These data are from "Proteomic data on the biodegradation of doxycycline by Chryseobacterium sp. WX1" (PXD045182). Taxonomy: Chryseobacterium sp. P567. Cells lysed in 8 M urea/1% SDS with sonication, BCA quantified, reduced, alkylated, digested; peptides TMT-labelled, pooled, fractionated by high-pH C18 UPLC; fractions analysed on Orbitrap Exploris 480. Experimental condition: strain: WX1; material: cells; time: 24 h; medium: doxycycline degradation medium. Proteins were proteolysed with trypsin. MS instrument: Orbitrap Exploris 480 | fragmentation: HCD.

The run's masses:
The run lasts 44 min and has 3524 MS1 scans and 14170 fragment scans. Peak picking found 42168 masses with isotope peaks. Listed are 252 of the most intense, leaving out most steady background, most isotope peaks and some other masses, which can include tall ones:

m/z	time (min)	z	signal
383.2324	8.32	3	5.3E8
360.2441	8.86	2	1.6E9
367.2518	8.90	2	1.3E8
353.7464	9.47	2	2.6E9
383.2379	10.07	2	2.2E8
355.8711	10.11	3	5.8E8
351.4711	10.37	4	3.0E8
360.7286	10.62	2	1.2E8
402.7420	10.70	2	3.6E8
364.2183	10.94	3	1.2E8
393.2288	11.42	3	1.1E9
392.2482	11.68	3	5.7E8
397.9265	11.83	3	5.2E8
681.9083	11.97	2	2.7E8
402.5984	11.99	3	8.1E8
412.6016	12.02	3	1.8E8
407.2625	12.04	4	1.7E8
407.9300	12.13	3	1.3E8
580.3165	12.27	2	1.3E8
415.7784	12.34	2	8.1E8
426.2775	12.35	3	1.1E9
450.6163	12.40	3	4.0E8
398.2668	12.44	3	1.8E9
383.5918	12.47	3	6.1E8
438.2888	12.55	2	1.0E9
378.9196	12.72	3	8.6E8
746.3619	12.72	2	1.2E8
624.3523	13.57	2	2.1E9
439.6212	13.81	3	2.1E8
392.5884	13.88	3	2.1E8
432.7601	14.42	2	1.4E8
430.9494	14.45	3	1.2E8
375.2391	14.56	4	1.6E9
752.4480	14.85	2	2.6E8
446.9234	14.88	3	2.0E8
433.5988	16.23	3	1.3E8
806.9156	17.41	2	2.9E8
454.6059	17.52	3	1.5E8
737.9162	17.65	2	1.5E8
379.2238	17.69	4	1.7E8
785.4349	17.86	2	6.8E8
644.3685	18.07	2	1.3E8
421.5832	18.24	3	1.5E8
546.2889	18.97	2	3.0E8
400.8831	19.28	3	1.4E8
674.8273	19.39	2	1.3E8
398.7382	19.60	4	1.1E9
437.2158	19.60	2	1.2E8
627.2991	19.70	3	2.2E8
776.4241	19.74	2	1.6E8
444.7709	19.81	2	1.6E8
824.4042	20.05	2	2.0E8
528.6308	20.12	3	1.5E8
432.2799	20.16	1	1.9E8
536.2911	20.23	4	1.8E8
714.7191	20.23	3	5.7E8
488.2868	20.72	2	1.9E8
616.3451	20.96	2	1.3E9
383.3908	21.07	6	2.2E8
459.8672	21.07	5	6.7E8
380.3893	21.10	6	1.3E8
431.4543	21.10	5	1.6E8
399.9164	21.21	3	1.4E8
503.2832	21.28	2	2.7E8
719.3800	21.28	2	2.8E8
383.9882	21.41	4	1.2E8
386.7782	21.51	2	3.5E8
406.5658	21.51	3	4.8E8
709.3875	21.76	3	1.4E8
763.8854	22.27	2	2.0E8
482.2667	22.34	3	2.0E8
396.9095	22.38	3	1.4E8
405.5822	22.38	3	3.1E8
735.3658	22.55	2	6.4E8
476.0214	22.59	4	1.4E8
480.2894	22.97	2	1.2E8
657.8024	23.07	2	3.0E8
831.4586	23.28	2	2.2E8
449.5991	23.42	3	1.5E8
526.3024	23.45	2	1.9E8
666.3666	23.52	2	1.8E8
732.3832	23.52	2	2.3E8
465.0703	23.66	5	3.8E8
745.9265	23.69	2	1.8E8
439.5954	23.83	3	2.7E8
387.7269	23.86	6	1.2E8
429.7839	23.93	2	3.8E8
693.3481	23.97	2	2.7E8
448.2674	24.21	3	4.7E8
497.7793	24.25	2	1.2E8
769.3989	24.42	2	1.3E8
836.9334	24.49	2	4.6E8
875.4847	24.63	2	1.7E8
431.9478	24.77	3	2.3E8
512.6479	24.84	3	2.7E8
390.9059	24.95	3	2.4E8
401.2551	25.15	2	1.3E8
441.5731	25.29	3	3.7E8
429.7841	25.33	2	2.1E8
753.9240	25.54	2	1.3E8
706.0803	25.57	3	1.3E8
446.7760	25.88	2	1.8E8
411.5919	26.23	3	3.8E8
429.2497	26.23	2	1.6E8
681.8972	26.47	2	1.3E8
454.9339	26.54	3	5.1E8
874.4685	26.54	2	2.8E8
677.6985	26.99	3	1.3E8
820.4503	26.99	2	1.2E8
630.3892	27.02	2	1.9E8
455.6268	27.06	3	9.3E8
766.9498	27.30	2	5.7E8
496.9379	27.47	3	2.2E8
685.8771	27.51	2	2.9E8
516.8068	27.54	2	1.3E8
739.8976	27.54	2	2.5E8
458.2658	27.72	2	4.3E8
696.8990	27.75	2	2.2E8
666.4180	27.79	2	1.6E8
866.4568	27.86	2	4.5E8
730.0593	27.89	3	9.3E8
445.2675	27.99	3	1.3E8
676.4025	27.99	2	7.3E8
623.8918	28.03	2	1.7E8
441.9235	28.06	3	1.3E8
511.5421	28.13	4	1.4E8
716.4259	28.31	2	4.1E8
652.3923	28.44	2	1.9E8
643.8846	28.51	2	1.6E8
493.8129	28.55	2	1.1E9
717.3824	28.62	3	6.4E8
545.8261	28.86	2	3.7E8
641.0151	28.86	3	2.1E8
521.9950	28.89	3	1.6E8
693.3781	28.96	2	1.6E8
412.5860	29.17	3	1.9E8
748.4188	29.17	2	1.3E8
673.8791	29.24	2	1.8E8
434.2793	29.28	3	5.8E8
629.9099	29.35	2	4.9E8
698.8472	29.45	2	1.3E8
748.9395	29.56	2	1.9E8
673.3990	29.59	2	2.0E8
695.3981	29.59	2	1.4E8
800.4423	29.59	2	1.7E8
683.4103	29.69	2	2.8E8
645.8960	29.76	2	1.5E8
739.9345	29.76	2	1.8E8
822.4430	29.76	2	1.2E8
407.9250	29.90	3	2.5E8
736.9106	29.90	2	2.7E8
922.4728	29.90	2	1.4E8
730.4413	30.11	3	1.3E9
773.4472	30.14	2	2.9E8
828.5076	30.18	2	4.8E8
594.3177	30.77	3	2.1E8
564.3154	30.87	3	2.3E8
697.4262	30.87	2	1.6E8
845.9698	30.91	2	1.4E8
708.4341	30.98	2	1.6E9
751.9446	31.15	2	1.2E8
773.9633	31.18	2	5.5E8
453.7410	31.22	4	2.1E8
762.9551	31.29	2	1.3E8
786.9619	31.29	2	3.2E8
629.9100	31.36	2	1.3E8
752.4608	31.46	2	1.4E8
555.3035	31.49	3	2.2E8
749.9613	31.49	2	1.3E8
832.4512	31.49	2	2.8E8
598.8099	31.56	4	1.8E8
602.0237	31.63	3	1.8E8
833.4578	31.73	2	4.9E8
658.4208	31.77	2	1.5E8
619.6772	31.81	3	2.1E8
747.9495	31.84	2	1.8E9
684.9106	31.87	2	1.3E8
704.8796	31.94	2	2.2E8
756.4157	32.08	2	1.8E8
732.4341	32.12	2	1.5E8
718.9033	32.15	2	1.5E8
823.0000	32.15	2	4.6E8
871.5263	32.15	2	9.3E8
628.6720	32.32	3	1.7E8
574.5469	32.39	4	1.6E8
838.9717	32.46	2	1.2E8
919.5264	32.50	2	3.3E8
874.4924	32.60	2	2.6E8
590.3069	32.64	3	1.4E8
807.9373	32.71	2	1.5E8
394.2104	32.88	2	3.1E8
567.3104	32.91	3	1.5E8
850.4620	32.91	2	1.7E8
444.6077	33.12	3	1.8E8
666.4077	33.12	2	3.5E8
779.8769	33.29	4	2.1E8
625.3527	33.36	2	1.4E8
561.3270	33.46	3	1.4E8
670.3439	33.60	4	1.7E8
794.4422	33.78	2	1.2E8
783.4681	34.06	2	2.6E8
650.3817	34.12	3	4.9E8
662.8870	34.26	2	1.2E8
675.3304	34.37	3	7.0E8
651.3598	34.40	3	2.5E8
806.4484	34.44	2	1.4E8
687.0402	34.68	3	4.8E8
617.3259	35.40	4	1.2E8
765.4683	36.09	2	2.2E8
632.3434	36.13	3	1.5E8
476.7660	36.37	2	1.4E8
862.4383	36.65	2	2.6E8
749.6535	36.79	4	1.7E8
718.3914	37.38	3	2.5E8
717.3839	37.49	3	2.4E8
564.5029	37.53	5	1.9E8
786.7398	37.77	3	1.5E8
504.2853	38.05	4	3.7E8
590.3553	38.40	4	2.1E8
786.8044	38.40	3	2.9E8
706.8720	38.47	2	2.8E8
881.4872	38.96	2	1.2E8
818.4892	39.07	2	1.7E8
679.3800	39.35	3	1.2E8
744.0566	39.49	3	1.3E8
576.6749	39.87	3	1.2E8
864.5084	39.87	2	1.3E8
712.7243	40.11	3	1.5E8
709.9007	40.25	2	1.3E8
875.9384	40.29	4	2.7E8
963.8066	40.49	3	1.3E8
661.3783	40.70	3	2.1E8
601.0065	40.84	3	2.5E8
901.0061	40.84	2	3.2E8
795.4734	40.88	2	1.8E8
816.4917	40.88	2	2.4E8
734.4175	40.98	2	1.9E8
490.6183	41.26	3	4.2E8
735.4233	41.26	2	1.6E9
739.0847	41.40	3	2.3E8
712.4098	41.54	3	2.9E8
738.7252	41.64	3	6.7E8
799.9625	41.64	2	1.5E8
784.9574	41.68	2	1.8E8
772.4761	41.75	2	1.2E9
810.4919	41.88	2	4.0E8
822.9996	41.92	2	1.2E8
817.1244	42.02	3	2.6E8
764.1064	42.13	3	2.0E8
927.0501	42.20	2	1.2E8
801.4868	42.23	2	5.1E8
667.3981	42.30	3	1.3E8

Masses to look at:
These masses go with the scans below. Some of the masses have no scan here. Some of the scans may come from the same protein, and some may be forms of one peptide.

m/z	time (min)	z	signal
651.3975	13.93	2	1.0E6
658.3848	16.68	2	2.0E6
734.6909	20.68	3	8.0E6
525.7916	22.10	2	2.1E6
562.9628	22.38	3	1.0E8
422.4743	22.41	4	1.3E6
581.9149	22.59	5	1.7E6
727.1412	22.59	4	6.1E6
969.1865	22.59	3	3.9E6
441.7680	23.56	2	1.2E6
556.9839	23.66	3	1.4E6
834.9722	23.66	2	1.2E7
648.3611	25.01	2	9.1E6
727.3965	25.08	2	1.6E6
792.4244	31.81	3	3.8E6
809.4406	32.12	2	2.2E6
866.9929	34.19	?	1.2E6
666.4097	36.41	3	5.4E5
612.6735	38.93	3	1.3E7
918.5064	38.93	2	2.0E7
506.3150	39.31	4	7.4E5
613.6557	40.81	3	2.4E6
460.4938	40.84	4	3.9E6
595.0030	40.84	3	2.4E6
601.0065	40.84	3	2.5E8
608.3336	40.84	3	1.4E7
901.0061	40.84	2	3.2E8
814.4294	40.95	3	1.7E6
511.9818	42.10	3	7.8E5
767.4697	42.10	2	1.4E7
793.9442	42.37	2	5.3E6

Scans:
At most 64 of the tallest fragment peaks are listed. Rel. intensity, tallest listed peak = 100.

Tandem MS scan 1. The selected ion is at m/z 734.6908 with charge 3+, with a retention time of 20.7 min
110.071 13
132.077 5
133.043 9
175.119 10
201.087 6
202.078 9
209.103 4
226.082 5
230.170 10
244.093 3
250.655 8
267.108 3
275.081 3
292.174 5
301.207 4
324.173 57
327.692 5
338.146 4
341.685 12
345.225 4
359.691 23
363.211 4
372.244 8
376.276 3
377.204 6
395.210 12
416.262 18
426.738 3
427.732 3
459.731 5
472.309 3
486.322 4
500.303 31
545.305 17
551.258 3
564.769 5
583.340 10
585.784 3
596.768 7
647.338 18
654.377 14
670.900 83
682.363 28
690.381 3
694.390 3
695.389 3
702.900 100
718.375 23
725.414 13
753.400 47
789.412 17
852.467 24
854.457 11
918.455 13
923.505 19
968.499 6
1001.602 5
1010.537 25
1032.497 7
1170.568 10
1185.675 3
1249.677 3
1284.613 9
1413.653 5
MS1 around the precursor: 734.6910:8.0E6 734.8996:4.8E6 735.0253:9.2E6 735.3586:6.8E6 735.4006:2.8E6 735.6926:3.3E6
Sequence: [TMT6plex]-AAQM[Oxidation]AAENC[Carbamidomethyl]SAVAHEAGLR, probability 0.99
What each peak is:
175.119,y1+ +R
345.225,y3+ +GL
416.262,y4+ +A
545.305,y5+ +E
682.363,y6+ +H
341.685,y6++
753.400,y7+ +A
377.204,y7++
852.467,y8+ +V
426.738,y8++
923.505,y9+ +A
1010.537,y10+ +S
1170.568,y11+ +C[Carbamidomethyl]
585.784,y11++
1284.613,y12+ +N
1413.653,y13+ +E
301.207,b1+ +[TMT6plex]-A
372.244,b2+ +A
500.303,b3+ +Q
647.338,b4+ +M[Oxidation]
718.375,b5+ +A
789.412,b6+ +A
918.455,b7+ +E
1032.497,b8+ +N
583.340,b4-CH4SO+
654.377,b5-CH4SO+
725.414,b6-CH4SO+
854.457,b7-CH4SO+
968.499,b8-CH4SO+
472.309,a3+
690.381,a5+
201.087,internal AE
209.103,internal AH
226.082,internal EN-H2O
244.093,internal EN
267.108,internal HE
275.081,internal NC[Carbamidomethyl]
338.146,internal AHE
110.071,imm(H)
133.043,imm(C(cam))
230.170,whole tag

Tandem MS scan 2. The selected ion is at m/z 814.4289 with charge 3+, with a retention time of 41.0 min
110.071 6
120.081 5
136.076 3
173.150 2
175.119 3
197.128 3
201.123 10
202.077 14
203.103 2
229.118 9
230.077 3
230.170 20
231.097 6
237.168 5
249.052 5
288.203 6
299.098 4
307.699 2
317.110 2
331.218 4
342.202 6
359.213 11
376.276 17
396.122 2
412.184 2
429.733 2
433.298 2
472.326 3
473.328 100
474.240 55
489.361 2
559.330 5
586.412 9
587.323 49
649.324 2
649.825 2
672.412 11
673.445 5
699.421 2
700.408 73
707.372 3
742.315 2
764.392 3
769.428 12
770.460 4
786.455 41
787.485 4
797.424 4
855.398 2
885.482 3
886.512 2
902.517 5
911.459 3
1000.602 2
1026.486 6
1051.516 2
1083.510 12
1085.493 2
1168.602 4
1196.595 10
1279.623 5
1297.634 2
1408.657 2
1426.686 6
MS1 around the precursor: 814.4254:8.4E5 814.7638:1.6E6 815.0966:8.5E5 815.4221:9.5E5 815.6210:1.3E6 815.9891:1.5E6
Sequence: DILIDHGFDGITELDNSLPK[TMT6plex], probability 0.99
What each peak is:
376.276,y1+ +K[TMT6plex]
473.328,y2+ +P
237.168,y2++
586.412,y3+ +L
673.445,y4+ +S
787.485,y5+ +N
902.517,y6+ +D
229.118,b2+ +DI
342.202,b3+ +L
707.372,b6+ +IDH
764.392,b7+ +G
911.459,b8+ +F
1026.486,b9+ +D
1083.510,b10+ +G
1196.595,b11+ +I
1297.634,b12+ +T
649.324,b12++
1426.686,b13+ +E
770.460,y5-NH3+
885.482,y6-NH3+
1279.623,b12-H2O+
201.123,a2+
1168.602,a11+
299.098,internal DNS-H2O
317.110,internal DNS
110.071,imm(H)
120.081,imm(F)
230.170,whole tag
649.825,b12++ M+1

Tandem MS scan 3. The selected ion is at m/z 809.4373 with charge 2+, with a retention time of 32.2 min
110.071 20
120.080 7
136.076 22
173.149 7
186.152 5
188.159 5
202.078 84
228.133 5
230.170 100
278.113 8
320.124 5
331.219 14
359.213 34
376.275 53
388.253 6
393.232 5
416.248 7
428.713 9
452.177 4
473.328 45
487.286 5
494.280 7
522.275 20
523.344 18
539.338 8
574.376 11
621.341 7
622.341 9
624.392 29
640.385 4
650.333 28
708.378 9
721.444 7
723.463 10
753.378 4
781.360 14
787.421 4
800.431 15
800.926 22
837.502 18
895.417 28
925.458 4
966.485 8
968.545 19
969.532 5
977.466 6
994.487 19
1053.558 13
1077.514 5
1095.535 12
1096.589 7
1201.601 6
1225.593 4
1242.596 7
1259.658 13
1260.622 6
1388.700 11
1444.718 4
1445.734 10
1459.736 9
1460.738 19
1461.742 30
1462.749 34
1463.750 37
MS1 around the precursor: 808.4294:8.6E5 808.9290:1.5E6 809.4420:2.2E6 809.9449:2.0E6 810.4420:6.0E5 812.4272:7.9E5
Sequence: [TMT6plex]-EYQMNVTFK[TMT6plex], probability 0.99
What each peak is:
376.275,y1+ +K[TMT6plex]
523.344,y2+ +F
624.392,y3+ +T
723.463,y4+ +V
837.502,y5+ +N
968.545,y6+ +M
1259.658,y8+ +YQ
359.213,b1+ +[TMT6plex]-E
522.275,b2+ +Y
650.333,b3+ +Q
895.417,b5+ +MN
994.487,b6+ +V
1095.535,b7+ +T
1242.596,b8+ +F
977.466,b6-NH3+
1077.514,b7-H2O+
331.219,a1+
494.280,a2+
622.341,a3+
966.485,a6+
800.431,prec-H2O++
800.926,prec-NH3++
120.080,imm(F)
136.076,imm(Y)
230.170,whole tag

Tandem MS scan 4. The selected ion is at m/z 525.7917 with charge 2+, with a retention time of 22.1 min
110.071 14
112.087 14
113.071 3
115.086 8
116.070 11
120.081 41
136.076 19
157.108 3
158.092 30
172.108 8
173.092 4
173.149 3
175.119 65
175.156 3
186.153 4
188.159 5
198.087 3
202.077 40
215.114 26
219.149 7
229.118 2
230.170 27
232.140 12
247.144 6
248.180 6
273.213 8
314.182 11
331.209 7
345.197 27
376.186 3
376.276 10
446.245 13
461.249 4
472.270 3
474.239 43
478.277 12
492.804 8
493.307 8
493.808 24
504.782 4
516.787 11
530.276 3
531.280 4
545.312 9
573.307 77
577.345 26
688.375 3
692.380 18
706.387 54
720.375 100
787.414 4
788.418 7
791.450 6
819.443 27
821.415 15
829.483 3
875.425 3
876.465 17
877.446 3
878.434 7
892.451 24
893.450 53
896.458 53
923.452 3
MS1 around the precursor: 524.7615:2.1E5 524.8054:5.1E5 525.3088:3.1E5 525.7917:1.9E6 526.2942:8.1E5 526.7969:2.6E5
Sequence: [TMT6plex]-DEVFVGR, probability 0.99
What each peak is:
175.119,y1+ +R
232.140,y2+ +G
331.209,y3+ +V
478.277,y4+ +F
577.345,y5+ +V
706.387,y6+ +E
345.197,b1+ +[TMT6plex]-D
474.239,b2+ +E
573.307,b3+ +V
720.375,b4+ +F
819.443,b5+ +V
876.465,b6+ +G
157.108,y1-H2O+
158.092,y1-NH3+
215.114,y2-NH3+
314.182,y3-NH3+
461.249,y4-NH3+
688.375,y6-H2O+
446.245,a2+
545.312,a3+
692.380,a4+
791.450,a5+
516.787,prec-H2O++
219.149,internal VF-CO
229.118,internal EV
247.144,internal VF
376.186,internal EVF
112.087,imm(R-NH3)
120.081,imm(F)
230.170,whole tag

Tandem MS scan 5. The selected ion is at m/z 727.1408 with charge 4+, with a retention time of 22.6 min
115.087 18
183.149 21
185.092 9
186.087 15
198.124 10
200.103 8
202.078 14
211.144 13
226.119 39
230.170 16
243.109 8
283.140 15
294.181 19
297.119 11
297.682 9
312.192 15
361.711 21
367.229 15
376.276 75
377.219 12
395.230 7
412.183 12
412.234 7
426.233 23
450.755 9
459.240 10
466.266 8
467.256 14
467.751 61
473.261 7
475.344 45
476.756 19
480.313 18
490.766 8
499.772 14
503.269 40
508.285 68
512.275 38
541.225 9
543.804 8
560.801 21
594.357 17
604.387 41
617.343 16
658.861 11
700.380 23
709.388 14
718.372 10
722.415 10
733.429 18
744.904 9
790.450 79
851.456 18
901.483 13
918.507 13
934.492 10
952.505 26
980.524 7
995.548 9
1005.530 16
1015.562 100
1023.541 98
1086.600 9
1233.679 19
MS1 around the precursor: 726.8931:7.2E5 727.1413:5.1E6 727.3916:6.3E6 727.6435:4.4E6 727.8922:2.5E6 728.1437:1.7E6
Sequence: [TMT6plex]-HINQESSPITVAQGGAAPQGEEVK[TMT6plex], probability 0.99
What each peak is:
376.276,y1+ +K[TMT6plex]
475.344,y2+ +V
604.387,y3+ +E
733.429,y4+ +E
790.450,y5+ +G
918.507,y6+ +Q
1015.562,y7+ +P
508.285,y7++
1086.600,y8+ +A
543.804,y8++
367.229,b1+ +[TMT6plex]-H
480.313,b2+ +I
594.357,b3+ +N
297.682,b3++
722.415,b4+ +Q
361.711,b4++
851.456,b5+ +E
426.233,b5++
294.181,y3-NH3++
901.483,y6-NH3+
450.755,y6-H2O++
499.772,y7-NH3++
709.388,b11-H2O++
744.904,b12-H2O++
183.149,internal PI-CO
185.092,internal SP
186.087,internal QG
198.124,internal PQ-CO
200.103,internal AQ
211.144,internal PI
226.119,internal PQ
243.109,internal NQ
283.140,internal PQG
312.192,internal PIT
412.183,internal PQGE
541.225,internal PQGEE
230.170,whole tag

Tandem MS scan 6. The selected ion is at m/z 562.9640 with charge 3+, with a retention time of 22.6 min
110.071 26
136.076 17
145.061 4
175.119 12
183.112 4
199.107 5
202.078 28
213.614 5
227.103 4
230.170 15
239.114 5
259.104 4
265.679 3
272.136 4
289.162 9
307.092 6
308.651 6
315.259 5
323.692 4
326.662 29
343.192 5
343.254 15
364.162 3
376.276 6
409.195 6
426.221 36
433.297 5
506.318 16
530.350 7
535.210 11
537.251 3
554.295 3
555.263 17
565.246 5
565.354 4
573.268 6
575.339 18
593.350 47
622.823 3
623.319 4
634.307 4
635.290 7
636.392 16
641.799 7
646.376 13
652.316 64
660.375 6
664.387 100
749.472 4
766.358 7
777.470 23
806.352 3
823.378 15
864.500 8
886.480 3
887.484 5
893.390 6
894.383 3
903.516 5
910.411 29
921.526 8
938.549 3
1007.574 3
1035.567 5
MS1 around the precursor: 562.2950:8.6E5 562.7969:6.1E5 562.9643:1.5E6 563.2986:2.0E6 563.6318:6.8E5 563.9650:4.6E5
Sequence: [TMT6plex]-LYSAISGNPEHNR, probability 0.99
What each peak is:
175.119,y1+ +R
289.162,y2+ +N
426.221,y3+ +H
213.614,y3++
555.263,y4+ +E
652.316,y5+ +P
326.662,y5++
766.358,y6+ +N
823.378,y7+ +G
910.411,y8+ +S
343.254,b1+ +[TMT6plex]-L
506.318,b2+ +Y
593.350,b3+ +S
664.387,b4+ +A
777.470,b5+ +I
864.500,b6+ +S
921.526,b7+ +G
1035.567,b8+ +N
272.136,y2-NH3+
409.195,y3-NH3+
537.251,y4-H2O+
634.307,y5-H2O+
635.290,y5-NH3+
806.352,y7-NH3+
893.390,y8-NH3+
575.339,b3-H2O+
646.376,b4-H2O+
903.516,b7-H2O+
315.259,a1+
565.354,a3+
636.392,a4+
749.472,a5+
1007.574,a8+
145.061,internal SG
199.107,internal PE-CO
227.103,internal PE
259.104,internal SGN
364.162,internal PEH
110.071,imm(H)
136.076,imm(Y)
230.170,whole tag

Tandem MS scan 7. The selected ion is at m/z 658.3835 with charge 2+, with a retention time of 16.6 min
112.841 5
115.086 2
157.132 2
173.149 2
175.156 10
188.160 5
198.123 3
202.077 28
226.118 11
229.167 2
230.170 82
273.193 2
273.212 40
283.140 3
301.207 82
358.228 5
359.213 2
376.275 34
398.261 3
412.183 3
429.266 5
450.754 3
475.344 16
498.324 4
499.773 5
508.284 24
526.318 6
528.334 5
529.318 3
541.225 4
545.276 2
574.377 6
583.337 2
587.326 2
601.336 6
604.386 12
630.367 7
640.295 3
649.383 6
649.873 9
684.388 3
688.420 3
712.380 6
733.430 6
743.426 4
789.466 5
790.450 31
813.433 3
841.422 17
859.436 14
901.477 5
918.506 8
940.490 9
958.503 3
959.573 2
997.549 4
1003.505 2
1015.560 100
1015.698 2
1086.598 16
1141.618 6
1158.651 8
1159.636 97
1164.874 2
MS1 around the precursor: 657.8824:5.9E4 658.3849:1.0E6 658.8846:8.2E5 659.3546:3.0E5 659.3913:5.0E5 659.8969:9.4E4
Against scan 5, the neutral mass is about 1589.78 Da lighter. Recurring here: scan 5's y1+, y2+, y3+, y4+, y5+, y6+, y7+ and y7++.
Sequence: [TMT6plex]-APQGEEVK[TMT6plex], probability 0.99
What each peak is:
376.275,y1+ +K[TMT6plex]
475.344,y2+ +V
604.386,y3+ +E
733.430,y4+ +E
790.450,y5+ +G
918.506,y6+ +Q
1015.560,y7+ +P
508.284,y7++
301.207,b1+ +[TMT6plex]-A
398.261,b2+ +P
526.318,b3+ +Q
583.337,b4+ +G
712.380,b5+ +E
841.422,b6+ +E
940.490,b7+ +V
901.477,y6-NH3+
450.754,y6-H2O++
997.549,y7-H2O+
499.773,y7-NH3++
273.212,a1+
498.324,a3+
684.388,a5+
813.433,a6+
649.383,prec-H2O++
649.873,prec-NH3++
198.123,internal PQ-CO
226.118,internal PQ
283.140,internal PQG
412.183,internal PQGE
541.225,internal PQGEE
640.295,internal PQGEEV
230.170,whole tag

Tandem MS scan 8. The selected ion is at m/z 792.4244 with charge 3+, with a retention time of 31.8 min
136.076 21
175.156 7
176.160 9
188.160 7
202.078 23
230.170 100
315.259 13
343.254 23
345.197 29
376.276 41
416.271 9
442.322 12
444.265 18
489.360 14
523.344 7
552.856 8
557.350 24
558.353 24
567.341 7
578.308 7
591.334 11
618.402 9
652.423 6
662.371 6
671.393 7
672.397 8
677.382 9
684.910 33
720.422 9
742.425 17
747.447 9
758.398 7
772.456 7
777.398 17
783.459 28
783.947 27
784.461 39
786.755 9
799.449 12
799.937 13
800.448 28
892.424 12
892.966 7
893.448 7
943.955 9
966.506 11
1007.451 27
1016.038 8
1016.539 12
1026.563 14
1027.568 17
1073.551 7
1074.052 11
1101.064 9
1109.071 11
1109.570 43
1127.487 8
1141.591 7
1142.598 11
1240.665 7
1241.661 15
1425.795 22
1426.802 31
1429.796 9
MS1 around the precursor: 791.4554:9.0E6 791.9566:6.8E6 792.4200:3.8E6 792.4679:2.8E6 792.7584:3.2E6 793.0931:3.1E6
Sequence: [TMT6plex]-DVFADDDYTK[TMT6plex]EEIK[TMT6plex], probability 0.99
What each peak is:
376.276,y1+ +K[TMT6plex]
489.360,y2+ +I
618.402,y3+ +E
747.447,y4+ +E
552.856,y5++ +K[TMT6plex]
684.910,y7++ +YT
742.425,y8++ +D
799.937,y9++ +D
892.966,y11++ +AD
966.506,y12++ +F
1016.038,y13++ +V
345.197,b1+ +[TMT6plex]-D
444.265,b2+ +V
591.334,b3+ +F
662.371,b4+ +A
777.398,b5+ +D
892.424,b6+ +D
1007.451,b7+ +D
943.955,b12++
416.271,a2+
786.755,prec-NH3+++
136.076,imm(Y)
230.170,whole tag
1016.539,y13++ M+1

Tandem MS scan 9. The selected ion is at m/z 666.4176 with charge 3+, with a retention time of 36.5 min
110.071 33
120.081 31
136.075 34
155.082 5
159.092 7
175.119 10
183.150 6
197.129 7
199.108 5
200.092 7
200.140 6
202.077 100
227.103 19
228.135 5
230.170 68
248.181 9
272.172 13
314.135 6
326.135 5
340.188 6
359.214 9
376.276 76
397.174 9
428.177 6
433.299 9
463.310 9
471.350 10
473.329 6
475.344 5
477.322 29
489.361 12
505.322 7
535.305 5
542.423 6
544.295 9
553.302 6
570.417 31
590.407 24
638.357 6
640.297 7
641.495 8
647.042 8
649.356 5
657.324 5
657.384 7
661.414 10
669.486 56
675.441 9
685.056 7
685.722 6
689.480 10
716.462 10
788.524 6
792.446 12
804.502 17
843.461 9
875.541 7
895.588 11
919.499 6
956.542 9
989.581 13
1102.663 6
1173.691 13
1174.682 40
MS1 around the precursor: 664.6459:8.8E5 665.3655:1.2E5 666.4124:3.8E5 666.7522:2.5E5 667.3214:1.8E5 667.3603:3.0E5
Sequence: K[TMT6plex]LVVPEINADVLTK[TMT6plex], probability 0.90; else [TMT6plex]-KLVVPEINADVLTK[TMT6plex], probability 0.05
Too few site-determining ions to place the modification firmly.
What each peak is under the best match:
376.276,y1+ +K[TMT6plex]
477.322,y2+ +T
590.407,y3+ +L
689.480,y4+ +V
804.502,y5+ +D
875.541,y6+ +A
989.581,y7+ +N
1102.663,y8+ +I
471.350,b2+ +K[TMT6plex]L
570.417,b3+ +V
669.486,b4+ +V
895.588,b6+ +PE
542.423,a3+
641.495,a4+
340.188,internal PEI
640.297,internal PEINAD
230.170,whole tag

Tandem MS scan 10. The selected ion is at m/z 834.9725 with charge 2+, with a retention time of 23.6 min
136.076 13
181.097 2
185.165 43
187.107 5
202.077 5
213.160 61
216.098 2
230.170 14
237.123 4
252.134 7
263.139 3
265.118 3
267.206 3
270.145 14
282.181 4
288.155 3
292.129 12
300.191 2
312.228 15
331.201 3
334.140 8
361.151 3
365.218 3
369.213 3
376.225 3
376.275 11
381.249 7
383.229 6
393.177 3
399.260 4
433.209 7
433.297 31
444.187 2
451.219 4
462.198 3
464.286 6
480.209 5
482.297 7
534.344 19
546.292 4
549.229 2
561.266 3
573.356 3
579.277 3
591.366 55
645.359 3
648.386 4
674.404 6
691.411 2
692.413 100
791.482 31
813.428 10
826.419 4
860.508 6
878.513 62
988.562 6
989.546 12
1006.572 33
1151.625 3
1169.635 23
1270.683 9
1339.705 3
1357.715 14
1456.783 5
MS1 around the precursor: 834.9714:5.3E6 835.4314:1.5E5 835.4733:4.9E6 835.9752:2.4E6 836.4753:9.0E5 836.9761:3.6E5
Sequence: VIVSTYQSVTGTGK[TMT6plex], probability 0.99
What each peak is:
376.275,y1+ +K[TMT6plex]
433.297,y2+ +G
534.344,y3+ +T
591.366,y4+ +G
692.413,y5+ +T
791.482,y6+ +V
878.513,y7+ +S
1006.572,y8+ +Q
1169.635,y9+ +Y
1270.683,y10+ +T
1357.715,y11+ +S
1456.783,y12+ +V
213.160,b2+ +VI
312.228,b3+ +V
399.260,b4+ +S
573.356,y4-H2O+
674.404,y5-H2O+
860.508,y7-H2O+
988.562,y8-H2O+
989.546,y8-NH3+
1151.625,y9-H2O+
1339.705,y11-H2O+
381.249,b4-H2O+
482.297,b5-H2O+
645.359,b6-H2O+
185.165,a2+
187.107,internal VS
216.098,internal QS
237.123,internal TY-CO
265.118,internal TY
270.145,internal VST-H2O
282.181,internal IVS-H2O
288.155,internal VST
292.129,internal YQ
300.191,internal IVS
393.177,internal TYQ
451.219,internal VSTY
480.209,internal STYQ
136.076,imm(Y)
230.170,whole tag

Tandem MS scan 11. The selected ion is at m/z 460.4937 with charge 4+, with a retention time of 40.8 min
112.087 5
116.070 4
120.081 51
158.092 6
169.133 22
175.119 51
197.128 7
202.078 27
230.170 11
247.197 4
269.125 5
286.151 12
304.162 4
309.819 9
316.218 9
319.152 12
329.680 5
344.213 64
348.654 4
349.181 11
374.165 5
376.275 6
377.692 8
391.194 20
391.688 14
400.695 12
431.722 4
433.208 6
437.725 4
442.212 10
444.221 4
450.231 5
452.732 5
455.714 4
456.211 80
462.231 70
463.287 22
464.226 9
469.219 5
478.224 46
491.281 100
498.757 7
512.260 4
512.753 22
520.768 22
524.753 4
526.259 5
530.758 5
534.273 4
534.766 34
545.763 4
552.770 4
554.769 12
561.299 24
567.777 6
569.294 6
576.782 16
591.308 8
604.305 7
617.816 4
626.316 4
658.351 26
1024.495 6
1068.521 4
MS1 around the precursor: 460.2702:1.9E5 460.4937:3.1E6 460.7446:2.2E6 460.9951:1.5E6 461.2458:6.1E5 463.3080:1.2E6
Sequence: [TMT6plex]-NFPVTELIPVASER plus a calcium ion in place of two protons (+37.947 Da), site not determined, probability 0.90
What each peak is:
175.119,y1+ +R
304.162,y2+ +E
391.194,y3+ +S
462.231,y4+ +A
561.299,y5+ +V
658.351,y6+ +P
329.680,y6++
526.259,y9++ +E[Cation:Ca]LI
576.782,y10++ +T
626.316,y11++ +V
344.213,b1+ +[TMT6plex]-N
491.281,b2+ +F
1068.521,b7+
158.092,y1-NH3+
286.151,y2-H2O+
374.165,y3-NH3+
444.221,y4-H2O+
567.777,y10-H2O++
316.218,a1+
463.287,a2+
169.133,internal PV-CO
197.128,internal PV
112.087,imm(R-NH3)
120.081,imm(F)
230.170,whole tag

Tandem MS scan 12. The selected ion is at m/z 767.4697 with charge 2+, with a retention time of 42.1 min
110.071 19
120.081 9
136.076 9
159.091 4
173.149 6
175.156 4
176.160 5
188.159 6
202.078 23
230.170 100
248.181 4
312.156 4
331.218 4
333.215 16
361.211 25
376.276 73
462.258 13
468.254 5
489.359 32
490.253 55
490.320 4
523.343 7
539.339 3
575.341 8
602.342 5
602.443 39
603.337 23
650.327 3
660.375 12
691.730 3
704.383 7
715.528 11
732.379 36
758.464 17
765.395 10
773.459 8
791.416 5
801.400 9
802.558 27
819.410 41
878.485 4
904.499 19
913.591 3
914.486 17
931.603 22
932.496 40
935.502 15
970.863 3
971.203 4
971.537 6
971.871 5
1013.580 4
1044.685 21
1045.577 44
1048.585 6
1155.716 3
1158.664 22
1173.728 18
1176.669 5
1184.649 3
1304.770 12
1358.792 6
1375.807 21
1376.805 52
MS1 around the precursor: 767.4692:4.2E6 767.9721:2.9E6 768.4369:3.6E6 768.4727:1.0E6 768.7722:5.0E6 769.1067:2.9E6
Sequence: [TMT6plex]-MEIESILLK[TMT6plex], probability 0.99
What each peak is:
376.276,y1+ +K[TMT6plex]
489.359,y2+ +L
602.443,y3+ +L
715.528,y4+ +I
802.558,y5+ +S
931.603,y6+ +E
1044.685,y7+ +I
1173.728,y8+ +E
361.211,b1+ +[TMT6plex]-M
490.253,b2+ +E
603.337,b3+ +I
732.379,b4+ +E
819.410,b5+ +S
932.496,b6+ +I
1045.577,b7+ +L
1158.664,b8+ +L
913.591,y6-H2O+
1155.716,y8-H2O+
801.400,b5-H2O+
914.486,b6-H2O+
333.215,a1+
462.258,a2+
575.341,a3+
704.383,a4+
791.416,a5+
904.499,a6+
758.464,prec-H2O++
230.170,whole tag

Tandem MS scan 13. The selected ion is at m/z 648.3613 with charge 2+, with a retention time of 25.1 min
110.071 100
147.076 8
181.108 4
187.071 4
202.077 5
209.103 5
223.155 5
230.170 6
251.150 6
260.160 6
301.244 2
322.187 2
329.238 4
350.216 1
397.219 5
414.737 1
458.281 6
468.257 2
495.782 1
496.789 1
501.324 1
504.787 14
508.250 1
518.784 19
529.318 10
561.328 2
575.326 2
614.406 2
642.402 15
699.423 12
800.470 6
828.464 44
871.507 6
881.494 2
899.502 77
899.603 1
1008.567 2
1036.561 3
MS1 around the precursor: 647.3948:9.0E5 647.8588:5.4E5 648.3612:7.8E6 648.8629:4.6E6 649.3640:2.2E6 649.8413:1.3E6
Sequence: [TMT6plex]-VEAIGEAHIQ, probability 0.99
What each peak is:
147.076,y1+ +Q
260.160,y2+ +I
397.219,y3+ +H
468.257,y4+ +A
329.238,b1+ +[TMT6plex]-V
458.281,b2+ +E
529.318,b3+ +A
642.402,b4+ +I
699.423,b5+ +G
828.464,b6+ +E
899.502,b7+ +A
1036.561,b8+ +H
518.784,b8++
575.326,b9++ +I
881.494,b7-H2O+
301.244,a1+
501.324,a3+
614.406,a4+
800.470,a6+
871.507,a7+
1008.567,a8+
181.108,internal AH-CO
187.071,internal GE
209.103,internal AH
223.155,internal HI-CO
251.150,internal HI
322.187,internal AHI
110.071,imm(H)
230.170,whole tag

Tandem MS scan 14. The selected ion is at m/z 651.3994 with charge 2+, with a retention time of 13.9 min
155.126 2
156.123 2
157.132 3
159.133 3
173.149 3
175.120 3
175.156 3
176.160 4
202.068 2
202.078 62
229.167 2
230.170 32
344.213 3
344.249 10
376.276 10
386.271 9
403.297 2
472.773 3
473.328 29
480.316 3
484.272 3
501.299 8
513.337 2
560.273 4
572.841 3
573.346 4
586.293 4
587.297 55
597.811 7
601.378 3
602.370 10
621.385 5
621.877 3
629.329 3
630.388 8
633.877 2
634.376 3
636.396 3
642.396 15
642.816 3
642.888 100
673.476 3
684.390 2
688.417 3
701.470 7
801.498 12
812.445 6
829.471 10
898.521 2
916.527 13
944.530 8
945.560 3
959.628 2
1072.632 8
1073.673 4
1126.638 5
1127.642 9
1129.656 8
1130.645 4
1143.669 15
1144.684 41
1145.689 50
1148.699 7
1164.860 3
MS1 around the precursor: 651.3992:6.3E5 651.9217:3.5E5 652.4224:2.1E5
Sequence: [TMT6plex]-RDLSQPK[TMT6plex], probability 0.90
What each peak is:
376.276,y1+ +K[TMT6plex]
473.328,y2+ +P
601.378,y3+ +Q
688.417,y4+ +S
801.498,y5+ +L
916.527,y6+ +D
386.271,b1+ +[TMT6plex]-R
501.299,b2+ +D
829.471,b5+ +LSQ
898.521,y6-H2O+
484.272,b2-NH3+
684.390,b4-NH3+
812.445,b5-NH3+
642.396,prec-H2O++
642.888,prec-NH3++
230.170,whole tag

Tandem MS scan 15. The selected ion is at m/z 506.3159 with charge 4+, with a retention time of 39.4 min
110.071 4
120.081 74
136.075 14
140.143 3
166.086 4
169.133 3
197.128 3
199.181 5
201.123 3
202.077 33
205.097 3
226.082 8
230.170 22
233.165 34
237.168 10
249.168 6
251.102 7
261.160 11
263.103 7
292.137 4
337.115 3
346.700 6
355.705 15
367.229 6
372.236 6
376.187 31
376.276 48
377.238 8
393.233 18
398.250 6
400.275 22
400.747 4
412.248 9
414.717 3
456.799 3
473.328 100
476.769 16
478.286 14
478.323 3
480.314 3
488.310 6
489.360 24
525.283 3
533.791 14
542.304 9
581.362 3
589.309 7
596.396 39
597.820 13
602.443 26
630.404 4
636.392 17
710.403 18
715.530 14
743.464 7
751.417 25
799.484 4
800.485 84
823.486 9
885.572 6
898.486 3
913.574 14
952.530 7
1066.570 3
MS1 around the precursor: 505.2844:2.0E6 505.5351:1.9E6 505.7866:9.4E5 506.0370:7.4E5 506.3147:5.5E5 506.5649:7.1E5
Sequence: [TMT6plex]-HLTEIENQIILLK[TMT6plex], probability 0.99
What each peak is:
376.276,y1+ +K[TMT6plex]
489.360,y2+ +L
602.443,y3+ +L
715.530,y4+ +I
367.229,b1+ +[TMT6plex]-H
480.314,b2+ +L
581.362,b3+ +T
710.403,b4+ +E
355.705,b4++
823.486,b5+ +I
412.248,b5++
952.530,b6+ +E
476.769,b6++
1066.570,b7+ +N
533.791,b7++
597.820,b8++ +Q
346.700,b4-H2O++
589.309,b8-NH3++
110.071,imm(H)
230.170,whole tag

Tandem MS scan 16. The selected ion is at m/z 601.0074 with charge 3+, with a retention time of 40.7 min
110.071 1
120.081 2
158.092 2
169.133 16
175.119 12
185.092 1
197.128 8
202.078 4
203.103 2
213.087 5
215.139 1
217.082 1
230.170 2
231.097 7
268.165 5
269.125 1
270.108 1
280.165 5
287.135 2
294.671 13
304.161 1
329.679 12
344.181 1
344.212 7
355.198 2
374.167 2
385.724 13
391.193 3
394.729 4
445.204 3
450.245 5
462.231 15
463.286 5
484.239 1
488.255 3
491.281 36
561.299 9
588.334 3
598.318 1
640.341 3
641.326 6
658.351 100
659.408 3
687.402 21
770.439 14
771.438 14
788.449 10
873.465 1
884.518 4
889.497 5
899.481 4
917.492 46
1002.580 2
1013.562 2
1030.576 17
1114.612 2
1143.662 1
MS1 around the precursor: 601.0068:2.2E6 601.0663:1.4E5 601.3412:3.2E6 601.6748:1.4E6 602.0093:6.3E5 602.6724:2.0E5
Compared with scan 11, the neutral mass is about 37.95 Da lighter. The peaks in common include that scan's b2+, y1+, y2+, y3+, y4+, y5+, y6+ and y6++. Moved by the same mass: scan 11's b7+ to 1030.576.
Sequence: [TMT6plex]-NFPVTELIPVASER, probability 0.99
What each peak is:
175.119,y1+ +R
304.161,y2+ +E
391.193,y3+ +S
462.231,y4+ +A
561.299,y5+ +V
658.351,y6+ +P
329.679,y6++
771.438,y7+ +I
884.518,y8+ +L
1013.562,y9+ +E
1114.612,y10+ +T
344.212,b1+ +[TMT6plex]-N
491.281,b2+ +F
588.334,b3+ +P
687.402,b4+ +V
788.449,b5+ +T
917.492,b6+ +E
1030.576,b7+ +L
1143.662,b8+ +I
158.092,y1-NH3+
287.135,y2-NH3+
374.167,y3-NH3+
445.204,y4-NH3+
640.341,y6-H2O+
641.326,y6-NH3+
770.439,b5-H2O+
899.481,b6-H2O+
463.286,a2+
659.408,a4+
889.497,a6+
1002.580,a7+
169.133,internal PV-CO
197.128,internal PV
203.103,internal TE-CO
213.087,internal TE-H2O
217.082,internal SE
231.097,internal TE
268.165,internal PVA
344.181,internal TEL
355.198,internal PVAS
484.239,internal PVASE
120.081,imm(F)
230.170,whole tag

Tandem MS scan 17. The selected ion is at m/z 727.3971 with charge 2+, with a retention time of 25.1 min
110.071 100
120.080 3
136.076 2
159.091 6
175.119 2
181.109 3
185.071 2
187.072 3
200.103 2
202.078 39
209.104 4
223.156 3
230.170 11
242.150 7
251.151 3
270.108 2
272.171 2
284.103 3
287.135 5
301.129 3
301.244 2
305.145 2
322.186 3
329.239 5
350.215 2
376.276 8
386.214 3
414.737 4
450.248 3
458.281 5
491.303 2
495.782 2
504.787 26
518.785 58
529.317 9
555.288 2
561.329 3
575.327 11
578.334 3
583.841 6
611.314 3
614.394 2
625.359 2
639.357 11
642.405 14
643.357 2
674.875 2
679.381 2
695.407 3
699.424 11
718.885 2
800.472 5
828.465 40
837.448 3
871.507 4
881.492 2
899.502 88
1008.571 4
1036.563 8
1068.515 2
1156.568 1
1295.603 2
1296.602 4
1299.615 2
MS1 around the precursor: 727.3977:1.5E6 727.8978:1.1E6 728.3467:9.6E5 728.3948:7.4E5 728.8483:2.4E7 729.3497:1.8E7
Relative to scan 13, this peptide measures about 158.07 Da heavier. Shared peaks include scan 13's b3+, b4+, b5+, b6+, b7+, b8+, b8++ and b9++. Moved by the same mass: that scan's y1+ to 305.145 (y3+ here), y3+ to 555.288 (y5+ here).
Sequence: [TMT6plex]-VEAIGEAHIQAS, probability 0.99
What each peak is:
305.145,y3+ +QAS
555.288,y5+ +HI
329.239,b1+ +[TMT6plex]-V
458.281,b2+ +E
529.317,b3+ +A
642.405,b4+ +I
699.424,b5+ +G
828.465,b6+ +E
899.502,b7+ +A
1036.563,b8+ +H
518.785,b8++
575.327,b9++ +I
639.357,b10++ +Q
674.875,b11++ +A
287.135,y3-H2O+
881.492,b7-H2O+
301.244,a1+
800.472,a6+
871.507,a7+
1008.571,a8+
718.885,prec-NH3++
181.109,internal AH-CO
187.072,internal GE
200.103,internal QA
209.104,internal AH
223.156,internal HI-CO
242.150,internal IQ
251.151,internal HI
322.186,internal AHI
450.248,internal AHIQ
110.071,imm(H)
230.170,whole tag

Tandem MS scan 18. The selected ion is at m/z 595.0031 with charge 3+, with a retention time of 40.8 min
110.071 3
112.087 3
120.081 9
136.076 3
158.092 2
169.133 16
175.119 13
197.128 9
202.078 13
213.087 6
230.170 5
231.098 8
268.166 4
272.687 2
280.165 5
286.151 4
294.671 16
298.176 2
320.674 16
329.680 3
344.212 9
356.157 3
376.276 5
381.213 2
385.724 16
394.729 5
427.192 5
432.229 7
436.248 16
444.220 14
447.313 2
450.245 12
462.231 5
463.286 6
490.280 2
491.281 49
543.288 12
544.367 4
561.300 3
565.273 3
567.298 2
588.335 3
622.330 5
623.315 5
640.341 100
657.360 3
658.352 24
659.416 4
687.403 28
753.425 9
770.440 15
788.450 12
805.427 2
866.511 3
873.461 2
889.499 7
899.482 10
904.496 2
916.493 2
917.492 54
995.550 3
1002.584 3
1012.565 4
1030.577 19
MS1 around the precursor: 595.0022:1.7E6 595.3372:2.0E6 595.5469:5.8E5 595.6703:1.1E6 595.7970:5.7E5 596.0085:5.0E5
Sequence: unknown

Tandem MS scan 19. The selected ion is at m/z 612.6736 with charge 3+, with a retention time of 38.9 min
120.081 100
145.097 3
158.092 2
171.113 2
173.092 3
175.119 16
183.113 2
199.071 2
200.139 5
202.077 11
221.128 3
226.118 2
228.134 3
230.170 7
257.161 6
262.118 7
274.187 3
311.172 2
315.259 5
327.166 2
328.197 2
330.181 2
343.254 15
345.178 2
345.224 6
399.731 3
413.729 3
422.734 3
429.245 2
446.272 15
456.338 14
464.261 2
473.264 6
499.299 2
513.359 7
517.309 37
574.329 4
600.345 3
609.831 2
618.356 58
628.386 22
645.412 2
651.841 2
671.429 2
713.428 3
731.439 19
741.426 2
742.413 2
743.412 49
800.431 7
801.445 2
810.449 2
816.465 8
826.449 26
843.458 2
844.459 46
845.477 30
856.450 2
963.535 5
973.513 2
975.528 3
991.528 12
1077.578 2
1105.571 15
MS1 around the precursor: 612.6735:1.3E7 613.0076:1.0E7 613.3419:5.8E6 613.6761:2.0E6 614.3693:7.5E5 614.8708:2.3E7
Sequence: [TMT6plex]-ILGDDTFNLTATAVR, probability 0.99
What each peak is:
175.119,y1+ +R
274.187,y2+ +V
345.224,y3+ +A
446.272,y4+ +T
517.309,y5+ +A
618.356,y6+ +T
731.439,y7+ +L
845.477,y8+ +N
343.254,b1+ +[TMT6plex]-I
456.338,b2+ +L
513.359,b3+ +G
628.386,b4+ +D
743.412,b5+ +D
844.459,b6+ +T
991.528,b7+ +F
1105.571,b8+ +N
158.092,y1-NH3+
257.161,y2-NH3+
328.197,y3-NH3+
429.245,y4-NH3+
499.299,y5-H2O+
600.345,y6-H2O+
713.428,y7-H2O+
975.528,y9-NH3+
826.449,b6-H2O+
973.513,b7-H2O+
315.259,a1+
816.465,a6+
963.535,a7+
1077.578,a8+
145.097,internal TA-CO
171.113,internal LG
173.092,internal TA
200.139,internal NL-CO
228.134,internal NL
262.118,internal FN
345.178,internal TATA
120.081,imm(F)
230.170,whole tag

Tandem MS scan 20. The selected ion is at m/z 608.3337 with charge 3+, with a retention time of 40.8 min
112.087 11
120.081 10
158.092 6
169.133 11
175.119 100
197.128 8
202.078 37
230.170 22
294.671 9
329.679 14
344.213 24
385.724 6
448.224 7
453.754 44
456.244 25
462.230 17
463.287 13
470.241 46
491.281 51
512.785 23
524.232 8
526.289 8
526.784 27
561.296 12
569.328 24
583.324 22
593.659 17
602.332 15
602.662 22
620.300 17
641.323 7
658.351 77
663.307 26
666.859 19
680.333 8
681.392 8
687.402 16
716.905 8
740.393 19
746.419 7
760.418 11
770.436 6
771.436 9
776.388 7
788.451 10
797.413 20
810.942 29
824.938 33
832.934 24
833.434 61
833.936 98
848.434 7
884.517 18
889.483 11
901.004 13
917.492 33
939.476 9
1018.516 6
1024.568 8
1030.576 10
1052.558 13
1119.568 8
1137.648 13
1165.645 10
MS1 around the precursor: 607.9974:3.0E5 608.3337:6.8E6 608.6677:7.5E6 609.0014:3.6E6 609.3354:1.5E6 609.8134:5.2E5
Relative to scan 16, the neutral mass is about 21.98 Da heavier. Recurring here: that scan's b5+, y1+, y4+, y5+, y6+, y6++, y7+ and y8+. Moved by the same mass: that scan's b6+ to 939.476, b7+ to 1052.558, b8+ to 1165.645.
Sequence: [TMT6plex]-NFPVTELIPVASER plus a sodium ion in place of a proton (+21.982 Da), site not determined, probability 0.90
What each peak is:
175.119,y1+ +R
462.230,y4+ +ASE
561.296,y5+ +V
658.351,y6+ +P
329.679,y6++
771.436,y7+ +I
884.517,y8+ +L
666.859,y12++
740.393,y13++ +F
344.213,b1+ +[TMT6plex]-N
491.281,b2+ +F
687.402,b4+ +PV
788.451,b5+ +T
939.476,b6+ +E[Cation:Na]
1052.558,b7+ +L
1165.645,b8+ +I
158.092,y1-NH3+
641.323,y6-NH3+
1018.516,y9-NH3+
1119.568,y10-NH3+
770.436,b5-H2O+
463.287,a2+
1024.568,a7+
1137.648,a8+
602.332,prec-H2O+++
602.662,prec-NH3+++
112.087,imm(R-NH3)
120.081,imm(F)
230.170,whole tag

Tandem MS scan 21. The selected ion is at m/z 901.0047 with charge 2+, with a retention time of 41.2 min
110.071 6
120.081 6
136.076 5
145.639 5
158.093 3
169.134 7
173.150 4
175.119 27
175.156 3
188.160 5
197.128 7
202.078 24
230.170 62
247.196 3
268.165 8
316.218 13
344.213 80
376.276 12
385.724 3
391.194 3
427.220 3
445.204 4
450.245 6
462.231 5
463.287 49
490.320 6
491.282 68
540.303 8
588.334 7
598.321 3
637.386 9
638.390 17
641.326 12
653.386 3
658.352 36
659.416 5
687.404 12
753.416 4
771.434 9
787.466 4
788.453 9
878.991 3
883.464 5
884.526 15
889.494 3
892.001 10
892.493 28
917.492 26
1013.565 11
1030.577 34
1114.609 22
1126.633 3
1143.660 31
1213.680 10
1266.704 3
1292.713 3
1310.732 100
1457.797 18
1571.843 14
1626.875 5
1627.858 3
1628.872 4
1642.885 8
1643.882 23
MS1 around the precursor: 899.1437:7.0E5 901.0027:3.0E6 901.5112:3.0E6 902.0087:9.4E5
Same neutral mass as scan 16, at another charge. Shared peaks include scan 16's y1+, y3+, y4+, y6+, y7+, y8+, y9+ and y10+.
Sequence: [TMT6plex]-NFPVTELIPVASER, probability 0.99
What each peak is:
175.119,y1+ +R
391.194,y3+ +SE
462.231,y4+ +A
658.352,y6+ +PV
771.434,y7+ +I
884.526,y8+ +L
1013.565,y9+ +E
1114.609,y10+ +T
1213.680,y11+ +V
1310.732,y12+ +P
1457.797,y13+ +F
344.213,b1+ +[TMT6plex]-N
491.282,b2+ +F
588.334,b3+ +P
687.404,b4+ +V
788.453,b5+ +T
917.492,b6+ +E
1030.577,b7+ +L
1143.660,b8+ +I
158.093,y1-NH3+
445.204,y4-NH3+
641.326,y6-NH3+
1292.713,y12-H2O+
1126.633,b8-NH3+
316.218,a1+
463.287,a2+
889.494,a6+
892.001,prec-H2O++
892.493,prec-NH3++
169.134,internal PV-CO
197.128,internal PV
268.165,internal PVA
427.220,internal PVTE
540.303,internal PVTEL
653.386,internal PVTELI
120.081,imm(F)
230.170,whole tag

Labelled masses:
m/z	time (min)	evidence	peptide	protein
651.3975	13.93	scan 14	[TMT6plex]-RDLSQPK[TMT6plex]	asd
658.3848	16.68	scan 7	[TMT6plex]-APQGEEVK[TMT6plex]	Cytochrome C (A0AAD0YVY3)
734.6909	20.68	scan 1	[TMT6plex]-AAQM[Oxidation]AAENC[Carbamidomethyl]SAVAHEAGLR	rpsK
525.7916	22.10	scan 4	[TMT6plex]-DEVFVGR	asd
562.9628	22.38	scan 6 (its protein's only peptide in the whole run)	[TMT6plex]-LYSAISGNPEHNR	Uncharacterized protein (A0A1Z3VY30) (rests on one peptide)
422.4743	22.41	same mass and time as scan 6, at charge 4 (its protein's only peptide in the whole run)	[TMT6plex]-LYSAISGNPEHNR	Uncharacterized protein (A0A1Z3VY30) (rests on one peptide)
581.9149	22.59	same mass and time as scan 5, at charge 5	[TMT6plex]-HINQESSPITVAQGGAAPQGEEVK[TMT6plex]	Cytochrome C (A0AAD0YVY3)
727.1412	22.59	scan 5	[TMT6plex]-HINQESSPITVAQGGAAPQGEEVK[TMT6plex]	Cytochrome C (A0AAD0YVY3)
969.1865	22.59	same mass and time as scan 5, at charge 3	[TMT6plex]-HINQESSPITVAQGGAAPQGEEVK[TMT6plex]	Cytochrome C (A0AAD0YVY3)
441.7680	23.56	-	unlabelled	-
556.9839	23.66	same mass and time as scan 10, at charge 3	VIVSTYQSVTGTGK[TMT6plex]	asd
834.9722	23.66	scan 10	VIVSTYQSVTGTGK[TMT6plex]	asd
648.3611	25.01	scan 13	[TMT6plex]-VEAIGEAHIQ	rpsK
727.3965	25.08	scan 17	[TMT6plex]-VEAIGEAHIQAS	rpsK
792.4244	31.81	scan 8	[TMT6plex]-DVFADDDYTK[TMT6plex]EEIK[TMT6plex]	asd
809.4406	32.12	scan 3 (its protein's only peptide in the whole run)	[TMT6plex]-EYQMNVTFK[TMT6plex]	Lipoprotein (A0A411DJ38) (rests on one peptide)
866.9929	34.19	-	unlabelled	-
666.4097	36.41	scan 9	K[TMT6plex]LVVPEINADVLTK[TMT6plex] (site uncertain)	asd
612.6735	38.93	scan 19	[TMT6plex]-ILGDDTFNLTATAVR	asd
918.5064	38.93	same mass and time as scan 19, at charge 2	[TMT6plex]-ILGDDTFNLTATAVR	asd
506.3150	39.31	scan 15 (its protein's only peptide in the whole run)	[TMT6plex]-HLTEIENQIILLK[TMT6plex]	Alanine racemase (A0A1N7M8I7) (rests on one peptide)
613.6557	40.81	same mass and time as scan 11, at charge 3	[TMT6plex]-NFPVTELIPVASER with a calcium ion in place of two protons (+37.947 Da); the site is not settled	asd
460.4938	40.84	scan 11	[TMT6plex]-NFPVTELIPVASER with a calcium ion in place of two protons (+37.947 Da) (unlocalised)	asd
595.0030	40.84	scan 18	unlabelled	-
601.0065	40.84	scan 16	[TMT6plex]-NFPVTELIPVASER	asd
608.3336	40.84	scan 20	[TMT6plex]-NFPVTELIPVASER with a sodium ion in place of a proton (+21.982 Da) (unlocalised)	asd
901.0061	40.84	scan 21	[TMT6plex]-NFPVTELIPVASER	asd
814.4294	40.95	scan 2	DILIDHGFDGITELDNSLPK[TMT6plex]	Cytochrome C (A0AAD0YVY3)
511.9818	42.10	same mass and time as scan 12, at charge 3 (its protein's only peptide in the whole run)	[TMT6plex]-MEIESILLK[TMT6plex]	Aldehyde dehydrogenase (A0A411DL05) (rests on one peptide)
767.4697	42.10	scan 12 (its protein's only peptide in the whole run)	[TMT6plex]-MEIESILLK[TMT6plex]	Aldehyde dehydrogenase (A0A411DL05) (rests on one peptide)
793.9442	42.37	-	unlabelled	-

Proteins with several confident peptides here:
- Scans 1, 13 and 17: 3 peptides of Small ribosomal subunit protein uS11 (rpsK, A0A1Z3W7K0, Chryseobacterium indologenes). These scans cover residues 15-26 and 62-80 of its 129 residues.
- Scans 2, 5 and 7: 3 peptides of Cytochrome C (EG352_11855, A0AAD0YVY3, Chryseobacterium indologenes). These scans cover residues 101-120 and 266-289 of its 295 residues.
- Scans 4, 8, 9, 10, 11, 14, 16, 19, 20 and 21: 7 peptides of Aspartate-semialdehyde dehydrogenase (asd, A0AAD0YXN7, Chryseobacterium indologenes). These scans cover residues 24-37, 103-116, 147-160, 193-206, 214-228, 283-289 and 292-298 of its 330 residues.